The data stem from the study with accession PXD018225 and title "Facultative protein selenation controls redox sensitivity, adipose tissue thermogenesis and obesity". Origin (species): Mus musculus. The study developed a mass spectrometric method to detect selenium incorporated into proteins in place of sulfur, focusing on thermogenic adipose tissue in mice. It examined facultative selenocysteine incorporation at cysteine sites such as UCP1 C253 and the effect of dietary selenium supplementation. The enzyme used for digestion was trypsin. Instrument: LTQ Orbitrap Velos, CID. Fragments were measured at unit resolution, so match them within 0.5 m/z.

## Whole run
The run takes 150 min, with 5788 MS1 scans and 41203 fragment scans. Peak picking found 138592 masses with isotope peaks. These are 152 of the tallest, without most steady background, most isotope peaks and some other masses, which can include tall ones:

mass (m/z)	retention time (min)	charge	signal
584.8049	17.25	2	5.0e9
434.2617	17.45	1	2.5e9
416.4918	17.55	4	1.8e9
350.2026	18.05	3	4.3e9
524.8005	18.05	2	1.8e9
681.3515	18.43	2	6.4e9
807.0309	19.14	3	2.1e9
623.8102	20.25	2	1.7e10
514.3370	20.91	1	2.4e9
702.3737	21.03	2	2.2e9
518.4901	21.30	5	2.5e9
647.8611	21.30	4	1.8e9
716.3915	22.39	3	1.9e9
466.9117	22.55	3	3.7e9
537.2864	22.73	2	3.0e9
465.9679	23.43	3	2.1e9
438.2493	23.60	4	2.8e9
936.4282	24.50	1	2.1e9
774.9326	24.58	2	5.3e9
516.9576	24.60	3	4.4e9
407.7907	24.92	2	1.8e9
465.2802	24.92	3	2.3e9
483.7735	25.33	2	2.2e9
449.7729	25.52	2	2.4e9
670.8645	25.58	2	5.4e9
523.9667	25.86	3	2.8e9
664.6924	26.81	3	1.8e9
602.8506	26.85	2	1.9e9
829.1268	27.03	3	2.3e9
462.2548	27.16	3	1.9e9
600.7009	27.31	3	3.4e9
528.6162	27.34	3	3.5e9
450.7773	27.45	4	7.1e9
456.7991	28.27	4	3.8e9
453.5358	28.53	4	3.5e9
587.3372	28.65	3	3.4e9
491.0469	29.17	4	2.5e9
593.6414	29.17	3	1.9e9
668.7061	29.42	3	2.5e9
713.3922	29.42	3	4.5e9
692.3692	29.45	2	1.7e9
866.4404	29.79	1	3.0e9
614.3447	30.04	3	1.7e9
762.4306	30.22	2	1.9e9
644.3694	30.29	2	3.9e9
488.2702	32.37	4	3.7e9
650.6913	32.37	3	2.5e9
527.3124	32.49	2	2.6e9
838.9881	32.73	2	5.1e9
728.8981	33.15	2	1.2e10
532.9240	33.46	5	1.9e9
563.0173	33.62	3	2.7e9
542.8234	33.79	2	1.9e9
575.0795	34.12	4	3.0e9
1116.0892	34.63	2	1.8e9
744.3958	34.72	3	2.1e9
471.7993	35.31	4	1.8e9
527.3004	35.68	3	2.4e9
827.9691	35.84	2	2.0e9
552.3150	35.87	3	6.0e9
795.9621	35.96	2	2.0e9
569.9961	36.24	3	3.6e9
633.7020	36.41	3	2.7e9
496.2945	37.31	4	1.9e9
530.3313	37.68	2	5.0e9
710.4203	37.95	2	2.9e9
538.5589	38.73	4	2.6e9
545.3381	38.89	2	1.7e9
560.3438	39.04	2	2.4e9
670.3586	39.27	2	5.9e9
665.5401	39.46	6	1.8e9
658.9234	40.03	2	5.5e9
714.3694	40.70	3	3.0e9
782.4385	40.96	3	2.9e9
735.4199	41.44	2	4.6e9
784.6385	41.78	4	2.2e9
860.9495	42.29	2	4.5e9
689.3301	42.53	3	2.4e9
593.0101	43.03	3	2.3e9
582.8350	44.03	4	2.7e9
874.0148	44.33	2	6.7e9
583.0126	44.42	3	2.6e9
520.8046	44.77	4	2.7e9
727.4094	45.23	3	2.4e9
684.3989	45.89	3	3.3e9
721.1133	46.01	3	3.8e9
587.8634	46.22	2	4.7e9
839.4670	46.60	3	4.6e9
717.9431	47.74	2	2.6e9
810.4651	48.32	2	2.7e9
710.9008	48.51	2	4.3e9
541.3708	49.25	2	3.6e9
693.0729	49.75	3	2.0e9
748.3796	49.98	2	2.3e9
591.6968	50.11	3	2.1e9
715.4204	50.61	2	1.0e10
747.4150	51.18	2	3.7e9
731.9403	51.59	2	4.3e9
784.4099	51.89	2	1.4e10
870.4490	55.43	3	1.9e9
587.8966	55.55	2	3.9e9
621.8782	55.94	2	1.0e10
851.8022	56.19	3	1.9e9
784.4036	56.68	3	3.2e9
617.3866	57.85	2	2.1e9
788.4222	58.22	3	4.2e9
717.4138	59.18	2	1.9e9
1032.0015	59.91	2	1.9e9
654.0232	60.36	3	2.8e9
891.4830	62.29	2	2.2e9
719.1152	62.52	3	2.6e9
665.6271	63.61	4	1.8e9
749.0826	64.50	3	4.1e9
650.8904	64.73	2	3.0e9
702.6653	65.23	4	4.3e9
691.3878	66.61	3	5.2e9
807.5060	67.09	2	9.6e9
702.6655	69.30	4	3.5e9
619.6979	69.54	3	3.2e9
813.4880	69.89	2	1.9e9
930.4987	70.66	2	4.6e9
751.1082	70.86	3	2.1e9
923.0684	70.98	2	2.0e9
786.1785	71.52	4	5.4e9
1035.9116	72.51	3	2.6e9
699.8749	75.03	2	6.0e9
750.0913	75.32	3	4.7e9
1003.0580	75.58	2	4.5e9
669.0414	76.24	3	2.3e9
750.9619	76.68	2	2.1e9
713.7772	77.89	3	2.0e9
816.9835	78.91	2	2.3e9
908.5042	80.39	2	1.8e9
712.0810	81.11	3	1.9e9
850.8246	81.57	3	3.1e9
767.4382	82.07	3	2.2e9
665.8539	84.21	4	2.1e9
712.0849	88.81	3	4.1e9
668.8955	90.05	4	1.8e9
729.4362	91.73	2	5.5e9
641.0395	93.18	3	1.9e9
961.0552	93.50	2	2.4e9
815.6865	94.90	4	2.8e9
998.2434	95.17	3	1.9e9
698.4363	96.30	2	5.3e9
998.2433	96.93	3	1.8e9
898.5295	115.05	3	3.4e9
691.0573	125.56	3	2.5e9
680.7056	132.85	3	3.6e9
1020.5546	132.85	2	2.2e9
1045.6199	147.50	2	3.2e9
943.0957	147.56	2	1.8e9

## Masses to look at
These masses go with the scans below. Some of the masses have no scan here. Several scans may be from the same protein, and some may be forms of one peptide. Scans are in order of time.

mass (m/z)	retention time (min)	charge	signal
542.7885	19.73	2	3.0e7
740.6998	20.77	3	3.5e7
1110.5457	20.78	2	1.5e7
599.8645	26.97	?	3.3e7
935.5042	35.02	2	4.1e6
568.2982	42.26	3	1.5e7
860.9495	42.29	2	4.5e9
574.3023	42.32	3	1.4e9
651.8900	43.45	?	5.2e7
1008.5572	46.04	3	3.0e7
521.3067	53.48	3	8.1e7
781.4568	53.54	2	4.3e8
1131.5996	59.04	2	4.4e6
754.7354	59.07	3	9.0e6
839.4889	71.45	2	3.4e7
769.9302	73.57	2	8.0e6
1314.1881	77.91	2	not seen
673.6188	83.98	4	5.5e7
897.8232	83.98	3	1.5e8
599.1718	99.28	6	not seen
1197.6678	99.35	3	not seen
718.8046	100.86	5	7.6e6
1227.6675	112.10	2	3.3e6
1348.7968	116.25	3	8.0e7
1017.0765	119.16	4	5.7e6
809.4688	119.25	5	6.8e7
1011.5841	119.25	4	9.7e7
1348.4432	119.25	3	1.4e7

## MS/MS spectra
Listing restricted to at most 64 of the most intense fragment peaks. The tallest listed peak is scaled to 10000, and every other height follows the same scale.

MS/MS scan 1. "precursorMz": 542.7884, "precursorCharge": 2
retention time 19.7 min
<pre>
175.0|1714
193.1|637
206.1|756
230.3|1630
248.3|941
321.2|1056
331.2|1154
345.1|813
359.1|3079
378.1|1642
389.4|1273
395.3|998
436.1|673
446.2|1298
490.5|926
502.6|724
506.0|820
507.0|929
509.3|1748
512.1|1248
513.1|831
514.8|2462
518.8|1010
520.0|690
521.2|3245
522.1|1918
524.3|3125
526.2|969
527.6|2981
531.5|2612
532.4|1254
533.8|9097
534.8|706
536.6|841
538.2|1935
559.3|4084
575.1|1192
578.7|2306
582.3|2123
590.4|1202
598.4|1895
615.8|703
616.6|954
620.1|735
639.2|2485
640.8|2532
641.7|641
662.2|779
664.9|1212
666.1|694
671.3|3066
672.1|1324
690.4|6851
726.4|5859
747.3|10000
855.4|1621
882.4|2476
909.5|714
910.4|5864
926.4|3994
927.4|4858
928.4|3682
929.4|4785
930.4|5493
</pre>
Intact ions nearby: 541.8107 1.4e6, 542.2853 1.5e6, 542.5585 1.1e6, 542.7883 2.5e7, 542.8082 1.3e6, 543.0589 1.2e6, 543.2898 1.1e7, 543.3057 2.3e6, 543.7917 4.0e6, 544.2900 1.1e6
Best match: (tmt)-ESLMGYR
Confidence: very high
Protein: Interferon gamma receptor 1 (Ifngr1, P15261)
Fragment matches: {"175.0": "y(1)", "331.2": "a(1)", "359.1": "b(1)", "378.1": "y(3)-NH3", "395.3": "y(3)", "446.2": "b(2)", "526.2": "y(4)", "533.8": "p-H2O++", "559.3": "b(3)", "639.2": "y(5)", "690.4": "b(4)", "726.4": "y(6)", "747.3": "b(5)", "882.4": "a(6)", "910.4": "b(6)"}

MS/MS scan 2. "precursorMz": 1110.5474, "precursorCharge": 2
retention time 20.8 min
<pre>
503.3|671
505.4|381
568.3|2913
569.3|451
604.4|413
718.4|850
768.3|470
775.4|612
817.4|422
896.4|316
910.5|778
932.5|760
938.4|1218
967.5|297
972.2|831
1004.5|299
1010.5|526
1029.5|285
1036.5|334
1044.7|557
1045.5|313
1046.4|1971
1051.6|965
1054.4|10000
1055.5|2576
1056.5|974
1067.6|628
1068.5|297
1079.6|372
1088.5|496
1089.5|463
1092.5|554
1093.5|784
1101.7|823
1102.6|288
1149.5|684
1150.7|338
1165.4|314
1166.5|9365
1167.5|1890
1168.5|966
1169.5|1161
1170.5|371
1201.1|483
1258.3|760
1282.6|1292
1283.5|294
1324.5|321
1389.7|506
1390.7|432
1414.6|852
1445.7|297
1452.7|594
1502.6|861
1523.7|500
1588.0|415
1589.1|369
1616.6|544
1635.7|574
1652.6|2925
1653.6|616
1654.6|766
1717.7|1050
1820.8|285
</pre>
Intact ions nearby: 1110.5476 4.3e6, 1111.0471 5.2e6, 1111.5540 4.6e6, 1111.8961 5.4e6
Best match: (tmt)-SGETNGYLDGTQAEPAAGPR
Confidence: very high
Protein: Neutral amino acid transporter A (Slc1a4, O35874)
Fragment matches: {"568.3": "y(6)", "569.3": "y(6) isotope", "604.4": "b(4)", "718.4": "b(5)", "768.3": "y(8)", "775.4": "b(6)", "896.4": "y(9)", "910.5": "a(7)", "938.4": "b(7)", "1036.5": "y(11)-H2O", "1051.6": "b(8)", "1054.4": "y(11)", "1055.5": "y(11) isotope", "1101.7": "p-H2O++", "1149.5": "b(9)-NH3", "1166.5": "b(9)", "1167.5": "b(9) isotope", "1169.5": "y(12)", "1170.5": "y(12) isotope", "1282.6": "y(13)", "1283.5": "y(13) isotope", "1324.5": "b(11)", "1445.7": "y(14)", "1452.7": "b(12)", "1502.6": "y(15)", "1523.7": "b(13)", "1616.6": "y(16)", "1635.7": "b(14)-NH3", "1652.6": "b(14)", "1653.6": "b(14) isotope", "1717.7": "y(17)", "1820.8": "b(16)"}

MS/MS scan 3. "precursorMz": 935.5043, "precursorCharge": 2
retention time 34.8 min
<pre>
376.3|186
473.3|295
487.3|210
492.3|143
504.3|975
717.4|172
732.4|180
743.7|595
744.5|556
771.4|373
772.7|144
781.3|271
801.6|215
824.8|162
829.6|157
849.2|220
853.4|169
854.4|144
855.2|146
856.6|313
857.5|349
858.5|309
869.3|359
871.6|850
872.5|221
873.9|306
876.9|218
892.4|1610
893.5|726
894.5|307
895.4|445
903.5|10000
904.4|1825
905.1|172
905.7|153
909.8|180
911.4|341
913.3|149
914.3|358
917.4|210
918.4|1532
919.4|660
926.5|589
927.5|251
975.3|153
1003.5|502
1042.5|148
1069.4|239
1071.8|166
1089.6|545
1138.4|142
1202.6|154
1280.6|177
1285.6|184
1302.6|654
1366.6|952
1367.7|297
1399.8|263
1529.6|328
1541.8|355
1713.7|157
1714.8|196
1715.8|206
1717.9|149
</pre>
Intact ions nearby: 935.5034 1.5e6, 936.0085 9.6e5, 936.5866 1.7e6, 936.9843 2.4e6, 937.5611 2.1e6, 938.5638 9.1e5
Best match: (tmt)-SM(ox)GFIGHYLDQK(tmt)
Confidence: high
Protein: ATP-citrate synthase (Acly, Q91V92)
Fragment matches: {"487.3": "y(2)-NH3", "504.3": "y(2)", "732.4": "y(4)", "781.3": "b(5)", "895.4": "y(5)", "926.5": "p-H2O++", "1089.6": "y(7)", "1366.6": "b(10)", "1367.7": "b(10) isotope"}

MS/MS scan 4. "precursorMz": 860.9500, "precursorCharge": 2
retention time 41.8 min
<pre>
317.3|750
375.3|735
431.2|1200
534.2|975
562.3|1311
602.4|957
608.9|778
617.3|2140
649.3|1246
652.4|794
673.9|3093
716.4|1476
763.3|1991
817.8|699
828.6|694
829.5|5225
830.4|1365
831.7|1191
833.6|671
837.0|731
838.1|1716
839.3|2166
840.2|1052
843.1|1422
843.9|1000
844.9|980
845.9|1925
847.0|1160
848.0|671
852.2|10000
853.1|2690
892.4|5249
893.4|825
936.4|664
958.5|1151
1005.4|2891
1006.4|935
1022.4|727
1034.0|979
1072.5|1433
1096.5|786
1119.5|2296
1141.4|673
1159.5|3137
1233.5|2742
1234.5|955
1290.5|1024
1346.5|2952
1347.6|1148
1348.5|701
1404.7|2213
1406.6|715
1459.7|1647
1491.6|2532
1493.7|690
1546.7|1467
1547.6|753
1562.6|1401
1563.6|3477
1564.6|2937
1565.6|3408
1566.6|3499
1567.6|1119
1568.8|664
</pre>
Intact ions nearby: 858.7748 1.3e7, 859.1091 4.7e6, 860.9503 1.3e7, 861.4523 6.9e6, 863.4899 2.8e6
Best match: (tmt)-SGGMSNELNNIISR
Confidence: very high
Protein: ATP-citrate synthase (Acly, Q91V92)
Fragment matches: {"375.3": "y(3)", "431.2": "b(3)", "534.2": "a(4)", "562.3": "b(4)", "602.4": "y(5)", "649.3": "b(5)", "716.4": "y(6)", "763.3": "b(6)", "829.5": "y(7)", "830.4": "y(7) isotope", "852.2": "p-H2O++", "892.4": "b(7)", "893.4": "b(7) isotope", "958.5": "y(8)", "1005.4": "b(8)", "1006.4": "b(8) isotope", "1072.5": "y(9)", "1119.5": "b(9)", "1159.5": "y(10)", "1233.5": "b(10)", "1234.5": "b(10) isotope", "1290.5": "y(11)", "1346.5": "b(11)", "1347.6": "y(12)", "1348.5": "y(12) isotope", "1404.7": "y(13)", "1459.7": "b(12)", "1546.7": "b(13)", "1547.6": "b(13) isotope"}

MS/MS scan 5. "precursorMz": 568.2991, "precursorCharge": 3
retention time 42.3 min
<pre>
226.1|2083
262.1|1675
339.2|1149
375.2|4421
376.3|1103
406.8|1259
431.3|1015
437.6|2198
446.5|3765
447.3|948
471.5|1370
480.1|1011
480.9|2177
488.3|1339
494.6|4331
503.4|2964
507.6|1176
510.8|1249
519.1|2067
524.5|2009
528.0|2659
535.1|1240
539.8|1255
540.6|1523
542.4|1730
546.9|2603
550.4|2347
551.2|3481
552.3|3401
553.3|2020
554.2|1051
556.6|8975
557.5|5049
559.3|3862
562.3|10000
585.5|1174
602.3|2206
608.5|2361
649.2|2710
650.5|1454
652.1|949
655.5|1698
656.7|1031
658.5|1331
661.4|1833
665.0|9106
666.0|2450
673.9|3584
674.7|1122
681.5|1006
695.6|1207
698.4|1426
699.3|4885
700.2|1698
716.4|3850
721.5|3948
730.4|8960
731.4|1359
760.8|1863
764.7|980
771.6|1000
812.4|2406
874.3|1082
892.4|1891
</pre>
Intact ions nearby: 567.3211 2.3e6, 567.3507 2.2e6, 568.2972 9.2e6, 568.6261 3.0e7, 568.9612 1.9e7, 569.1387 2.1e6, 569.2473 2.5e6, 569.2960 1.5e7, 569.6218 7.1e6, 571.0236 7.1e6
Compared with scan 4, the neutral mass is about 18.01 Da lighter. The peaks in common include that scan's b(3), b(5), y(3), y(5) and y(6). Shifted by that mass: that scan's b(7) to 874.3.
Best match: (tmt)-SGGMSNE(-h2o)LNNIISR
Confidence: moderate
Could also be: (tmt)-SGGMS(-h2o)NELNNIISR [very low]; (tmt)-S(-h2o)GGMSNELNNIISR [very low]
These differ only in where the modification sits.
Protein: ATP-citrate synthase (Acly, Q91V92)
Fragment matches (top candidate): {"262.1": "y(2)", "375.2": "y(3)", "376.3": "y(3) isotope", "431.3": "b(3)", "437.6": "b(7)++", "488.3": "y(4)", "494.6": "b(8)++", "528.0": "y(9)++", "551.2": "b(9)++", "602.3": "y(5)", "608.5": "b(10)++", "649.2": "b(5)", "665.0": "b(11)++", "698.4": "y(6)-H2O", "716.4": "y(6)", "721.5": "b(12)++", "874.3": "b(7)"}

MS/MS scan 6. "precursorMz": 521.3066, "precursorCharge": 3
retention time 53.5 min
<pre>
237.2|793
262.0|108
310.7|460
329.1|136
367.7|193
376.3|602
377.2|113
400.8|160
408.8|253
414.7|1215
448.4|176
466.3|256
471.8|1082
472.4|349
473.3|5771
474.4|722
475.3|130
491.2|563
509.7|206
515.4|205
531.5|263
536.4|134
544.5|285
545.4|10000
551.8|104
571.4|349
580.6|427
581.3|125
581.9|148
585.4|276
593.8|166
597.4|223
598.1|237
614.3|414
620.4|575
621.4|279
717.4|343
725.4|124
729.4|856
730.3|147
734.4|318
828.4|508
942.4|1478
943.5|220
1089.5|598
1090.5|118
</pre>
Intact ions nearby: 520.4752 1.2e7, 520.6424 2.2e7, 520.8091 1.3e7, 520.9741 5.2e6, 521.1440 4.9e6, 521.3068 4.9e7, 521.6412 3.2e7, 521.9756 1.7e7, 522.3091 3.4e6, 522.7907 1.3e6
Best match: (tmt)-EVGVDVNFPK(tmt)
Confidence: very high
Protein: AHNAK nucleoprotein (Ahnak, E9Q616)
Fragment matches: {"237.2": "y(2)++", "310.7": "y(3)++", "376.3": "y(1)", "377.2": "y(1) isotope", "414.7": "b(6)++", "471.8": "b(7)++", "473.3": "y(2)", "474.4": "y(2) isotope", "545.4": "b(8)++", "614.3": "b(4)", "620.4": "y(3)", "621.4": "y(3) isotope", "717.4": "y(4)-NH3", "729.4": "b(5)", "730.3": "b(5) isotope", "734.4": "y(4)", "828.4": "b(6)", "942.4": "b(7)", "943.5": "b(7) isotope", "1089.5": "b(8)", "1090.5": "b(8) isotope"}

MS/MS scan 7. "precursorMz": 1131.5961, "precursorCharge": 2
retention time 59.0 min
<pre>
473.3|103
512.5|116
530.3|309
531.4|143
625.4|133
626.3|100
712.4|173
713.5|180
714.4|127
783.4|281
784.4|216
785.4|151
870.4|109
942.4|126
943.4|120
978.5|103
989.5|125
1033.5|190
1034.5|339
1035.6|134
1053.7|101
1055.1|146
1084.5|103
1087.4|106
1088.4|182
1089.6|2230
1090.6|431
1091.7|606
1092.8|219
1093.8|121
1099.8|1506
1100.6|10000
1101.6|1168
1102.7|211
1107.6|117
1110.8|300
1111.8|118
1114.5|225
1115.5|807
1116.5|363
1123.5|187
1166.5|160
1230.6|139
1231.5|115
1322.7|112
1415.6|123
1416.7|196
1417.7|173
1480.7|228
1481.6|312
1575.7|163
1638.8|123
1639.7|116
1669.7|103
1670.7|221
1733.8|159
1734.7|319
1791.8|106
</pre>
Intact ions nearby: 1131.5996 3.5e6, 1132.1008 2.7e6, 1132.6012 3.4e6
Best match: (tmt)-GPQISAPSM(ox)DFNLEGPK(tmt)
Confidence: high
Protein: AHNAK nucleoprotein (Ahnak, E9Q616)
Fragment matches: {"530.3": "y(3)", "531.4": "y(3) isotope", "783.4": "b(6)", "1114.5": "b(9)"}

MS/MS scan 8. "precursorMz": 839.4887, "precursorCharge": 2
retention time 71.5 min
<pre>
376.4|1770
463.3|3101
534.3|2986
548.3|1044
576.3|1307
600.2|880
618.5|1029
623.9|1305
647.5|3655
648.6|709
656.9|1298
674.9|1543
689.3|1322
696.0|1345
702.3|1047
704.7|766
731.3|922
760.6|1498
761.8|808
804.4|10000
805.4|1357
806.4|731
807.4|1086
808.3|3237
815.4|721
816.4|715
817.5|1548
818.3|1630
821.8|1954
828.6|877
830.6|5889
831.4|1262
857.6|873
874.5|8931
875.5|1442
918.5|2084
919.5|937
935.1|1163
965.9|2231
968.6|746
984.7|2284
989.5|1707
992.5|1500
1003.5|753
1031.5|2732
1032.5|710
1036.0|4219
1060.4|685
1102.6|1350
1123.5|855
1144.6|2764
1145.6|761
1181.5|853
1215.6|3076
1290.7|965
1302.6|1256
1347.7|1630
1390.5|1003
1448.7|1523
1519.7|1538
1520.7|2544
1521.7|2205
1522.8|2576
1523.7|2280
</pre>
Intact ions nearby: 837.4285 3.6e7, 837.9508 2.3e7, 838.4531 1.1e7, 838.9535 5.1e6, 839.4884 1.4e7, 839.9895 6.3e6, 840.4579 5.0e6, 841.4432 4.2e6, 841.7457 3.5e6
Best match: (tmt)-TGGMLDNILASK(tmt)
Confidence: very high
Protein: ATP-citrate synthase (Acly, Q91V92)
Fragment matches: {"376.4": "y(1)", "463.3": "y(2)", "534.3": "y(3)", "548.3": "a(4)", "576.3": "b(4)", "647.5": "y(4)", "648.6": "y(4) isotope", "689.3": "b(5)", "760.6": "y(5)", "761.8": "y(5) isotope", "804.4": "b(6)", "805.4": "b(6) isotope", "830.6": "p-H2O++", "874.5": "y(6)", "875.5": "y(6) isotope", "918.5": "b(7)", "919.5": "b(7) isotope", "989.5": "y(7)", "1003.5": "a(8)", "1031.5": "b(8)", "1032.5": "b(8) isotope", "1102.6": "y(8)", "1144.6": "b(9)", "1145.6": "b(9) isotope", "1215.6": "b(10)", "1290.7": "y(10)", "1302.6": "b(11)", "1347.7": "y(11)"}

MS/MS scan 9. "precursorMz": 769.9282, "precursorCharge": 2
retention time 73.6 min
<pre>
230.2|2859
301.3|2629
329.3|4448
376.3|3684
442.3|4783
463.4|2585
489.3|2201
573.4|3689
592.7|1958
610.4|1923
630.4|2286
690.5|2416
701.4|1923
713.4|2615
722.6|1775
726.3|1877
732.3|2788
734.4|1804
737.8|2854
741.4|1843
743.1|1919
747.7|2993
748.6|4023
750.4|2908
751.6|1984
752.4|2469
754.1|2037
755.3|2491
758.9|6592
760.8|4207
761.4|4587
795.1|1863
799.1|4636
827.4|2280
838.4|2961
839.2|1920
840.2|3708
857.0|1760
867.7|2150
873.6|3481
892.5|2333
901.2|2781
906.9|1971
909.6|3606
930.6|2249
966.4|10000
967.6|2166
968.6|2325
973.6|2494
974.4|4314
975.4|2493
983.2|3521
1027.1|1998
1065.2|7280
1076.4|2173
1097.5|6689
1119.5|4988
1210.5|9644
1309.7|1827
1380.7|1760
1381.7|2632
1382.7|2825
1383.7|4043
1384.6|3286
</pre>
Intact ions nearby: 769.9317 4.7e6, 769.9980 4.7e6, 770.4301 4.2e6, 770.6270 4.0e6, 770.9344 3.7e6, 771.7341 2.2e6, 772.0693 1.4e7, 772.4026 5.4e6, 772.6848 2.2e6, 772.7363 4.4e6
Best match: (tmt)-VLMGAC(nem)FSK(tmt)
Confidence: very high
Protein: Mitogen-activated protein kinase kinase kinase kinase 5 (Map4k5, Q8BPM2)
Fragment matches: {"301.3": "a(1)", "329.3": "b(1)", "376.3": "y(1)", "442.3": "b(2)", "463.4": "y(2)", "573.4": "b(3)", "610.4": "y(3)", "630.4": "b(4)", "701.4": "b(5)", "760.8": "p-H2O++", "838.4": "y(4)", "839.2": "y(4) isotope", "909.6": "y(5)", "966.4": "y(6)", "967.6": "y(6) isotope", "1076.4": "b(7)", "1097.5": "y(7)", "1210.5": "y(8)"}

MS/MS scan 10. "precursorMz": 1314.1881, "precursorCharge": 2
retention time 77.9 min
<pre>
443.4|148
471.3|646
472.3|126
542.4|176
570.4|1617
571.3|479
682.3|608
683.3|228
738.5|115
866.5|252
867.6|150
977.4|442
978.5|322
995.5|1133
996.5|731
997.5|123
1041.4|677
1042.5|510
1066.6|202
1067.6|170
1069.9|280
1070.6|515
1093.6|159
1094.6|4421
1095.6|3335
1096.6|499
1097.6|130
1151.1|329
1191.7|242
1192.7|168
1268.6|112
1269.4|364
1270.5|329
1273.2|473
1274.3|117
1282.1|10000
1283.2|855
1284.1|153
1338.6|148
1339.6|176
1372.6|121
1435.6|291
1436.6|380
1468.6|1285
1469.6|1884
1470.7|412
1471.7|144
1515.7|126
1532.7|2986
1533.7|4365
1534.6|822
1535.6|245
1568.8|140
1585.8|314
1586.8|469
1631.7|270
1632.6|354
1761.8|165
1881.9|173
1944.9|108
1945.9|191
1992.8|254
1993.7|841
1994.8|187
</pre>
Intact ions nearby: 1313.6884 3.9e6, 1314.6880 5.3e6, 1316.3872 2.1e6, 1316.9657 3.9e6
Best match: (tmt)-GAIVPAQEVPPPTVPM(ox)DYSWAR picked at isotope +1
Confidence: moderate
Could also be: (tmt)-GAIVPAQEVPPPTVP(ox)MDYSWAR picked at isotope +1 [very low]
These differ only in where the modification sits.
Protein: ATP-citrate synthase (Acly, Q91V92)
Fragment matches (top candidate): {"471.3": "b(3)", "472.3": "b(3) isotope", "570.4": "b(4)", "571.3": "b(4) isotope", "682.3": "y(5)", "683.3": "y(5) isotope", "866.5": "b(7)", "867.6": "b(7) isotope", "977.4": "b(8)-H2O", "995.5": "b(8)", "996.5": "b(8) isotope", "1041.4": "y(8)", "1042.5": "y(8) isotope", "1066.6": "a(9)", "1094.6": "b(9)", "1095.6": "b(9) isotope", "1191.7": "b(10)", "1192.7": "b(10) isotope", "1435.6": "y(12)", "1532.7": "y(13)", "1585.8": "b(14)", "1631.7": "y(14)"}

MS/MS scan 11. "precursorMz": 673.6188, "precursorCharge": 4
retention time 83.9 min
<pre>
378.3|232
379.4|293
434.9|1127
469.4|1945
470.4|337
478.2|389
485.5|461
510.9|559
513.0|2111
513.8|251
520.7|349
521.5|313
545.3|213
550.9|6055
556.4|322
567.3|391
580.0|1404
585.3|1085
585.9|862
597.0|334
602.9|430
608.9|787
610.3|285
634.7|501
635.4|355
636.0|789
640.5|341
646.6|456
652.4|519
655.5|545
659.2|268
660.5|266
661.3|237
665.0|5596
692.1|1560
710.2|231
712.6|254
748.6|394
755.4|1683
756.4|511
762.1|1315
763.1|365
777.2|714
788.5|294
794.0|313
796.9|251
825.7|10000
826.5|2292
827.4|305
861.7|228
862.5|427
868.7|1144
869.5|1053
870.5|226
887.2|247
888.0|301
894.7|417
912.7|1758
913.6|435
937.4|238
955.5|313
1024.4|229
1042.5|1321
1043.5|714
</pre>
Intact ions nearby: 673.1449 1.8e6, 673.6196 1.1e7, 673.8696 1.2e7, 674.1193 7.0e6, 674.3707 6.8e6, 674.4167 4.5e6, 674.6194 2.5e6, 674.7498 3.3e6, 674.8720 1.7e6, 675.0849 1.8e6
Best match: (tmt)-VPDVDISSPGINVEAPDIHMK(tmt)
Confidence: very high
Protein: AHNAK nucleoprotein (Ahnak, E9Q616)
Fragment matches: {"434.9": "b(6)++", "550.9": "y(13)+++", "580.0": "y(14)+++", "585.3": "y(8)++", "692.1": "y(10)++", "755.4": "b(5)", "756.4": "b(5) isotope", "762.1": "b(13)++", "825.7": "y(13)++", "868.7": "b(6) or y(14)++", "912.7": "y(15)++", "955.5": "b(7)", "1042.5": "b(8)", "1043.5": "b(8) isotope"}

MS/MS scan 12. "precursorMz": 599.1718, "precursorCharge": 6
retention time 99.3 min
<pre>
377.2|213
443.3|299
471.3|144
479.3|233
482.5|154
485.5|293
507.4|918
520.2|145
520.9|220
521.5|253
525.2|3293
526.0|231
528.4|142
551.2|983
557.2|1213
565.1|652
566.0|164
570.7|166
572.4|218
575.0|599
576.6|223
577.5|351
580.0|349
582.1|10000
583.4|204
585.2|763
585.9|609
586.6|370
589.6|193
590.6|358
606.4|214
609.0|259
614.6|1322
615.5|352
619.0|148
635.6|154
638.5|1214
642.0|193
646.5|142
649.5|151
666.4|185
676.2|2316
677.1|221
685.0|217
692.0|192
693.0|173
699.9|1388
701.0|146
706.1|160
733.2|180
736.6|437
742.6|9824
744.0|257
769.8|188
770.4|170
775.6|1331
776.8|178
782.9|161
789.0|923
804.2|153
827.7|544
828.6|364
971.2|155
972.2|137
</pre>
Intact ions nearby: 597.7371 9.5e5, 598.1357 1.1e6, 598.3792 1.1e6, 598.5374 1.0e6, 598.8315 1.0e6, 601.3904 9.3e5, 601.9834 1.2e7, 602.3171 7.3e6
Best match: (tmt)-LEGEIK(tmt)VPDVDISSPGINVEAPDIHMK(tmt)
Confidence: high
Protein: AHNAK nucleoprotein (Ahnak, E9Q616)
Fragment matches: {"507.4": "y(2)", "614.6": "b(7)++"}

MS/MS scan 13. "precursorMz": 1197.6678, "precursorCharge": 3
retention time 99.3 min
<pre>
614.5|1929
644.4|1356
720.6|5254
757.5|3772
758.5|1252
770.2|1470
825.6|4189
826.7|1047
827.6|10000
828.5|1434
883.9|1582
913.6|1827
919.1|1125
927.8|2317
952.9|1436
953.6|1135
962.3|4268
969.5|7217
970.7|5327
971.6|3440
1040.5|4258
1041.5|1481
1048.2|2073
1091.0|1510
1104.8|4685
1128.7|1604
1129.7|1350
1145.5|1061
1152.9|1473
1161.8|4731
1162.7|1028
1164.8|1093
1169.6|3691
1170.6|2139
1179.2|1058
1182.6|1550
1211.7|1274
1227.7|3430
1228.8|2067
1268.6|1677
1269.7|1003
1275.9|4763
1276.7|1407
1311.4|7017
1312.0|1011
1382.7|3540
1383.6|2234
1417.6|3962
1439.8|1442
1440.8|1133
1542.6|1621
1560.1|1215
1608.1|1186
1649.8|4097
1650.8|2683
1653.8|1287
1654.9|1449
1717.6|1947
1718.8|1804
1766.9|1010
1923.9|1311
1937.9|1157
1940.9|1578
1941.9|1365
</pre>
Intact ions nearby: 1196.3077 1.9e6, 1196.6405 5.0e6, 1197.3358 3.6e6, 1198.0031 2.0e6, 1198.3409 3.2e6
Best match: (tmt)-LEGEIK(tmt)VPDVDISSPGINVEAPDIHMK(tmt) picked at isotope +1
Confidence: low
Could also be: (tmt)-LEGEIK(tmt)VPDVDISSPGIN(deam)VEAPDIHMK(tmt) [very low]
Either deamidation, or the instrument picked a heavier isotope.
Protein: AHNAK nucleoprotein (Ahnak, E9Q616), if the peptide is right
Fragment matches (top candidate): {"614.5": "b(7)++", "644.4": "y(3)", "720.6": "b(9)++", "757.5": "y(4)", "758.5": "y(4) isotope", "770.2": "b(10)++", "825.6": "y(13)++", "827.6": "b(11)++", "883.9": "b(12)++", "927.8": "b(13)++", "969.5": "y(6)", "970.7": "y(6) isotope", "1040.5": "y(7)", "1041.5": "y(7) isotope", "1048.2": "b(16)++", "1104.8": "b(17)++", "1128.7": "b(6)", "1129.7": "b(6) isotope", "1161.8": "b(18)++", "1169.6": "y(8)", "1170.6": "y(8) isotope", "1182.6": "y(20)++", "1227.7": "b(7)", "1228.8": "b(7) isotope", "1268.6": "y(9)", "1269.7": "y(9) isotope", "1275.9": "b(20)++", "1311.4": "b(21)++", "1382.7": "y(10)", "1383.6": "y(10) isotope", "1417.6": "b(23)++", "1439.8": "b(9)", "1440.8": "b(9) isotope", "1542.6": "b(25)++", "1560.1": "y(25)++", "1608.1": "b(26)++", "1649.8": "y(13)", "1650.8": "y(13) isotope", "1653.8": "b(11)", "1654.9": "b(11) isotope", "1766.9": "b(12)"}

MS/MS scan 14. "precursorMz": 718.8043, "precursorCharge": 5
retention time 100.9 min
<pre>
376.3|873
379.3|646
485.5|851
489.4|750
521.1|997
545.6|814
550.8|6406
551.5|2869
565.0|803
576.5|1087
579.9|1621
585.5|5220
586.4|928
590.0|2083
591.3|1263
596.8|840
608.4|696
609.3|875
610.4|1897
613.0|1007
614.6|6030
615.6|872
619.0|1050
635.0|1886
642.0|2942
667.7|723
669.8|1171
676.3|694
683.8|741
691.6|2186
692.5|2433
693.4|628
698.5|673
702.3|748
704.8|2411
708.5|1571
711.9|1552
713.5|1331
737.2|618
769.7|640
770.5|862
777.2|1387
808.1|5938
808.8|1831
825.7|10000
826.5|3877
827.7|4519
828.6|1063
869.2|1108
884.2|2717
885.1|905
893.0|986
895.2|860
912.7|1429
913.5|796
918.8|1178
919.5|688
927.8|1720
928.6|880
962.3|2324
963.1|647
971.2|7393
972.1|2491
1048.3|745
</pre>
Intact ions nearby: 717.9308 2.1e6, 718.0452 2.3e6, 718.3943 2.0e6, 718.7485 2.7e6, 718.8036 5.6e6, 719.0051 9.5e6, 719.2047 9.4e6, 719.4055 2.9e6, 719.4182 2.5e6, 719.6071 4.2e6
Compared with scan 11, this peptide measures about 898.54 Da heavier. The peaks in common include scan 11's y(8)++, y(13)++, y(13)+++ and y(15)++. Shifted by that mass, divided by the ion's charge: that scan's b(6)++ to 884.2 (b(12)++ here).
Best match: (tmt)-LEGEIK(tmt)VPDVDISSPGINVEAPDIHMK(tmt)
Confidence: very high
Protein: AHNAK nucleoprotein (Ahnak, E9Q616)
Fragment matches: {"376.3": "y(1)", "379.3": "y(4)++", "485.5": "y(6)++", "489.4": "y(2)-H2O", "550.8": "y(13)+++", "565.0": "b(6)++", "585.5": "y(8)++", "614.6": "b(7)++", "635.0": "y(9)++", "825.7": "y(13)++", "827.7": "b(11)++", "869.2": "y(14)++", "884.2": "b(12)++", "912.7": "y(15)++", "927.8": "b(13)++", "971.2": "b(14)++", "1048.3": "b(16)++"}

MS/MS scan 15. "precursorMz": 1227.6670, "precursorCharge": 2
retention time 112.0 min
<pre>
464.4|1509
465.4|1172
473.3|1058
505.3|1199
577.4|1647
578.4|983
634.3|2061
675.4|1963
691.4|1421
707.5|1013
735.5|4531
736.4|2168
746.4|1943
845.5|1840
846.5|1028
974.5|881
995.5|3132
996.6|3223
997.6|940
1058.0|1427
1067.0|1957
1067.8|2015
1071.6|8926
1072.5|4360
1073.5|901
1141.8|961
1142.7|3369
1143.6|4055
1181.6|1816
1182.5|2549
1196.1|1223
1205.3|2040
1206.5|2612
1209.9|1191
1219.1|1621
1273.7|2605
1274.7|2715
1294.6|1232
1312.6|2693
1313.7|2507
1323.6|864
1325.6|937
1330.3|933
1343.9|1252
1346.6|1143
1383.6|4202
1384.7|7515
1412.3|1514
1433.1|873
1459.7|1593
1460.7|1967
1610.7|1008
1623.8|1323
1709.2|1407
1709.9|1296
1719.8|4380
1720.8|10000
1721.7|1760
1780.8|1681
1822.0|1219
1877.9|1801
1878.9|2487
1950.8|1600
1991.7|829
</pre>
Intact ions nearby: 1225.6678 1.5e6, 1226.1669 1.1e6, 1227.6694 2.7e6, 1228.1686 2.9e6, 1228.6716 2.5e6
Best match: (tmt)-SFIGTPYWMAPEVAAVEK(tmt)
Confidence: very high
Protein: Mitogen-activated protein kinase kinase kinase kinase 5 (Map4k5, Q8BPM2)
Fragment matches: {"464.4": "b(2)", "505.3": "y(2)", "577.4": "b(3)", "634.3": "b(4)", "675.4": "y(4)", "707.5": "a(5)", "735.5": "b(5)", "736.4": "b(5) isotope", "746.4": "y(5)", "845.5": "y(6)", "846.5": "y(6) isotope", "974.5": "y(7)", "995.5": "b(7)", "1071.6": "y(8)", "1072.5": "y(8) isotope", "1142.7": "y(9)", "1181.6": "b(8)", "1273.7": "y(10)", "1294.6": "b(9)-H2O", "1312.6": "b(9)", "1313.7": "b(9) isotope", "1383.6": "b(10)", "1459.7": "y(11)", "1719.8": "y(13)", "1877.9": "y(15)", "1878.9": "y(15) isotope"}

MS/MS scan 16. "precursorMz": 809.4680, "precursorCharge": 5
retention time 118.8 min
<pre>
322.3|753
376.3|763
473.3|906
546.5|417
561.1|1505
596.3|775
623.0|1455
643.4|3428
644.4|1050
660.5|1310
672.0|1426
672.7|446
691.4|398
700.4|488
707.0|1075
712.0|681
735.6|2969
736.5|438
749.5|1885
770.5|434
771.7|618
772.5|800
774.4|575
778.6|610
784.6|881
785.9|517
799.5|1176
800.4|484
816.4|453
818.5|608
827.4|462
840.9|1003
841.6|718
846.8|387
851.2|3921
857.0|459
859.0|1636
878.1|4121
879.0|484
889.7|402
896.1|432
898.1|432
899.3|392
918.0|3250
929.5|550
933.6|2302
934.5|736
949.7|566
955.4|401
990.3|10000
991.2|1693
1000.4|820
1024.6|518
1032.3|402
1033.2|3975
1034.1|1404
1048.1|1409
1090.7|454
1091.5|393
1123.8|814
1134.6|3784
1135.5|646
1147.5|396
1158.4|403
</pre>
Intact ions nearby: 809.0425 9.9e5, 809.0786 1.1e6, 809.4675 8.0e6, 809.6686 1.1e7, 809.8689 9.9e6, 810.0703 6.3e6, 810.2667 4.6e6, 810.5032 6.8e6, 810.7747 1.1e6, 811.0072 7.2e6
Best match: (tmt)-GSLGAAGELK(tmt)GPAIGGALPGISIQGPEGNLQMPGIK(tmt)
Confidence: high
Protein: AHNAK nucleoprotein (Ahnak, E9Q616)
Fragment matches: {"376.3": "y(1)", "546.5": "y(3)", "643.4": "y(4)", "644.4": "y(4) isotope", "672.0": "b(10)++", "707.0": "y(11)++", "735.6": "y(12)++", "774.4": "y(5)", "784.6": "b(13)++", "799.5": "y(13)++", "840.9": "b(14)++", "898.1": "b(16)++", "933.6": "b(17)++", "990.3": "b(18)++", "1033.2": "y(18)++", "1123.8": "b(21)++"}

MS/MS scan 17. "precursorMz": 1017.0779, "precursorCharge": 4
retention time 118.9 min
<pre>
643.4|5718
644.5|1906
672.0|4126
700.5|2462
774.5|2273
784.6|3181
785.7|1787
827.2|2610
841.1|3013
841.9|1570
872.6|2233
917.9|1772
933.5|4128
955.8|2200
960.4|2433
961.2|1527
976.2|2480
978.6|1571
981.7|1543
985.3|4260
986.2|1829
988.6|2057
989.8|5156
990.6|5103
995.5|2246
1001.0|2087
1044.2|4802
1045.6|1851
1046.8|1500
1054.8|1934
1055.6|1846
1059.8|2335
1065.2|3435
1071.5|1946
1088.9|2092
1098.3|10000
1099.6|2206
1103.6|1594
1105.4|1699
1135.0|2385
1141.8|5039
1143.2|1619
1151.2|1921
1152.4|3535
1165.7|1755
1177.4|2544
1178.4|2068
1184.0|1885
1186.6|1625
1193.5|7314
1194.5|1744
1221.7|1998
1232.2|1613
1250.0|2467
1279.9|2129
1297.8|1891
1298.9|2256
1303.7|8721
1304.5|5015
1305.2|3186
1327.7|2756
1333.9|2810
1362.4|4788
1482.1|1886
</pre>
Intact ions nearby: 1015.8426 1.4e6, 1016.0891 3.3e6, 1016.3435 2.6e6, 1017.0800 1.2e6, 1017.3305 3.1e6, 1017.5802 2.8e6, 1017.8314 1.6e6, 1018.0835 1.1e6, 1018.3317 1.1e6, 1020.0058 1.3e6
Best match: no confident match

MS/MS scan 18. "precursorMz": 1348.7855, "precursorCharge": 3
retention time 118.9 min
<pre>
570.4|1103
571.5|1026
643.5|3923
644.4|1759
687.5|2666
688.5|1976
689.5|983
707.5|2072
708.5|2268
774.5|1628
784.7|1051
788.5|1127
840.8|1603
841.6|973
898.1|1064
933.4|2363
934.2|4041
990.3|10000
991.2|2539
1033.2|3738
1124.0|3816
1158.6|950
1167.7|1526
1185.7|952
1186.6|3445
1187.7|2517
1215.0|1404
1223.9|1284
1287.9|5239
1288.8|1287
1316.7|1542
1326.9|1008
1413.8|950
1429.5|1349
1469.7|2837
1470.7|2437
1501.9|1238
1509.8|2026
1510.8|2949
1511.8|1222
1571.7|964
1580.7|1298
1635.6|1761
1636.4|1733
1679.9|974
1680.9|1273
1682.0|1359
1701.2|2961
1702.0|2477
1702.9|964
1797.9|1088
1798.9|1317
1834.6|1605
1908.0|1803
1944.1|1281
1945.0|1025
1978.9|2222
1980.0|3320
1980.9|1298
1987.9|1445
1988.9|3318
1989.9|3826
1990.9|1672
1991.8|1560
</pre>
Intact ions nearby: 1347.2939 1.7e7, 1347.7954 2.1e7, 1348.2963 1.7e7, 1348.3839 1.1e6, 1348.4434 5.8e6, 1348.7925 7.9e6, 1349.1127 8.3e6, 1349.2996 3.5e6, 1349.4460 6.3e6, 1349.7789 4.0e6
Best match: (tmt)-GSLGAAGELK(tmt)GPAIGGALPGISIQGPEGN(deam)LQMPGIK(tmt)
Confidence: very low
Could also be: (tmt)-GSLGAAGELK(tmt)GPAIGGALPGISIQGPEGNLQMPGIK(tmt) picked at isotope +1 [very low]; (tmt)-GSLGAAGELK(tmt)GPAIGGALPGISIQGPEGNLQ(deam)MPGIK(tmt) [very low]
Either deamidation, or the instrument picked a heavier isotope.
Protein: AHNAK nucleoprotein (Ahnak, E9Q616)
Fragment matches (top candidate): {"643.5": "y(4)", "644.4": "y(4) isotope", "707.5": "y(11)++", "774.5": "y(5)", "784.7": "b(13)++", "898.1": "b(16)++", "990.3": "b(18)++", "1033.2": "y(18)++", "1124.0": "b(21)++", "1186.6": "y(33)+++", "1223.9": "b(23)++", "1287.9": "b(24)++", "1316.7": "y(10)", "1413.8": "y(11)", "1429.5": "b(27)++", "1571.7": "b(30)++", "1679.9": "y(30)++", "1680.9": "b(14)", "1682.0": "b(14) isotope", "1798.9": "y(15)"}

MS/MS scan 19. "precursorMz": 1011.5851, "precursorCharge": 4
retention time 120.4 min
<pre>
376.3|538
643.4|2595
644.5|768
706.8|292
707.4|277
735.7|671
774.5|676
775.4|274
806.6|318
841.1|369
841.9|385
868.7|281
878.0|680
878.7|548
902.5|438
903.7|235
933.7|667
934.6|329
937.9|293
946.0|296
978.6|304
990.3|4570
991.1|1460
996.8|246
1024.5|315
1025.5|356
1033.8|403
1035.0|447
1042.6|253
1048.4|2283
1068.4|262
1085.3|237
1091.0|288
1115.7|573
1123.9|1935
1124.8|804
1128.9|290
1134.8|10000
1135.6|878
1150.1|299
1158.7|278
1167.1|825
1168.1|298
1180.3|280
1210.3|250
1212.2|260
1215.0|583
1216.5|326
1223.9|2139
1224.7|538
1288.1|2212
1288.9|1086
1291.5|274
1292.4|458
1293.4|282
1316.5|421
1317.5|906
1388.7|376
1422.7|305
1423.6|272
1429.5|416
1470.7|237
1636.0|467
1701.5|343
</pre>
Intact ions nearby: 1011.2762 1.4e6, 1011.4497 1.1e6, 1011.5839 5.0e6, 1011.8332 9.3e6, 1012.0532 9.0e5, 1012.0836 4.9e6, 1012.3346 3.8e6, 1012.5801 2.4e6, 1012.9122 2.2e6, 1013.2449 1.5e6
The same neutral mass as scan 16, at another charge, but 2 min later. Recurring here: that scan's b(14)++, b(17)++, b(18)++, b(21)++, y(1), y(4) and y(5).
Best match: (tmt)-GSLGAAGELK(tmt)GPAIGGALPGISIQGPEGNLQMPGIK(tmt)
Confidence: high
Protein: AHNAK nucleoprotein (Ahnak, E9Q616)
Fragment matches: {"376.3": "y(1)", "643.4": "y(4)", "644.5": "y(4) isotope", "774.5": "y(5)", "775.4": "y(5) isotope", "841.1": "b(14)++", "902.5": "y(6)", "933.7": "b(17)++", "990.3": "b(18)++", "1123.9": "b(21)++", "1167.1": "b(22)++", "1223.9": "b(23)++", "1288.1": "b(24)++", "1316.5": "b(25)++", "1429.5": "b(27)++"}

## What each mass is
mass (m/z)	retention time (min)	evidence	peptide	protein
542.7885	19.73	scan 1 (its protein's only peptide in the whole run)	(tmt)-ESLMGYR	Ifngr1 (rests on one peptide)
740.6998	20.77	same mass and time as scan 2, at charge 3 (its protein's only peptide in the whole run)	(tmt)-SGETNGYLDGTQAEPAAGPR	Slc1a4 (rests on one peptide)
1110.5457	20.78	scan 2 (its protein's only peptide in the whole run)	(tmt)-SGETNGYLDGTQAEPAAGPR	Slc1a4 (rests on one peptide)
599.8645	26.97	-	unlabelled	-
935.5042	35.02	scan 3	(tmt)-SM(ox)GFIGHYLDQK(tmt)	Acly
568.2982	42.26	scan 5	(tmt)-SGGMSNE(-h2o)LNNIISR (site uncertain)	Acly
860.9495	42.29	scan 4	(tmt)-SGGMSNELNNIISR	Acly
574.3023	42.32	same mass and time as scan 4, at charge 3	(tmt)-SGGMSNELNNIISR	Acly
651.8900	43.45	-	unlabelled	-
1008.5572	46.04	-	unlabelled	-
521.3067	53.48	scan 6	(tmt)-EVGVDVNFPK(tmt)	Ahnak
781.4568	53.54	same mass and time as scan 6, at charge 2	(tmt)-EVGVDVNFPK(tmt)	Ahnak
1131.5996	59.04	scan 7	(tmt)-GPQISAPSM(ox)DFNLEGPK(tmt)	Ahnak
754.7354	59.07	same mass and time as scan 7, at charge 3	(tmt)-GPQISAPSM(ox)DFNLEGPK(tmt)	Ahnak
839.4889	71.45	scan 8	(tmt)-TGGMLDNILASK(tmt)	Acly
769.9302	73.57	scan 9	(tmt)-VLMGAC(nem)FSK(tmt)	Map4k5
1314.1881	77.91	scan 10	(tmt)-GAIVPAQEVPPPTVPM(ox)DYSWAR picked at isotope +1 (site uncertain)	Acly
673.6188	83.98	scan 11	(tmt)-VPDVDISSPGINVEAPDIHMK(tmt)	Ahnak
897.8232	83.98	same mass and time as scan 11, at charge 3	(tmt)-VPDVDISSPGINVEAPDIHMK(tmt)	Ahnak
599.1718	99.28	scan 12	(tmt)-LEGEIK(tmt)VPDVDISSPGINVEAPDIHMK(tmt)	Ahnak
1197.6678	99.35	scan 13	(tmt)-LEGEIK(tmt)VPDVDISSPGINVEAPDIHMK(tmt) picked at isotope +1 (uncertain)	Ahnak, if the peptide is right
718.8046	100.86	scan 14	(tmt)-LEGEIK(tmt)VPDVDISSPGINVEAPDIHMK(tmt)	Ahnak
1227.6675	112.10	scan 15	(tmt)-SFIGTPYWMAPEVAAVEK(tmt)	Map4k5
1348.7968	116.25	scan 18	(tmt)-GSLGAAGELK(tmt)GPAIGGALPGISIQGPEGN(deam)LQMPGIK(tmt) (uncertain)	Ahnak
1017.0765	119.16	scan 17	unlabelled	-
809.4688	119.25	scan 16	(tmt)-GSLGAAGELK(tmt)GPAIGGALPGISIQGPEGNLQMPGIK(tmt)	Ahnak
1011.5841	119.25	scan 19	(tmt)-GSLGAAGELK(tmt)GPAIGGALPGISIQGPEGNLQMPGIK(tmt)	Ahnak
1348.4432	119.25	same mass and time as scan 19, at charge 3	(tmt)-GSLGAAGELK(tmt)GPAIGGALPGISIQGPEGNLQMPGIK(tmt)	Ahnak

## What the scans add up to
- Scans 3, 4, 5, 8 and 10: 4 peptides of ATP-citrate synthase (Acly, Q91V92). These scans cover residues 629-640, 653-666, 798-819 and 1056-1067 of its 1091 residues.
- Scans 6, 7, 11, 12, 14, 16, 18 and 19: 5 peptides of AHNAK nucleoprotein (Ahnak, E9Q616). These scans cover residues 4893-4919, 5224-5240, 5243-5278 and 5450-5459 of its 5656 residues. Scan 13 may belong here too.
- Scans 9 and 15: 2 peptides of Mitogen-activated protein kinase kinase kinase kinase 5 (Map4k5, Q8BPM2). These scans cover residues 174-191 and 493-501 of its 847 residues.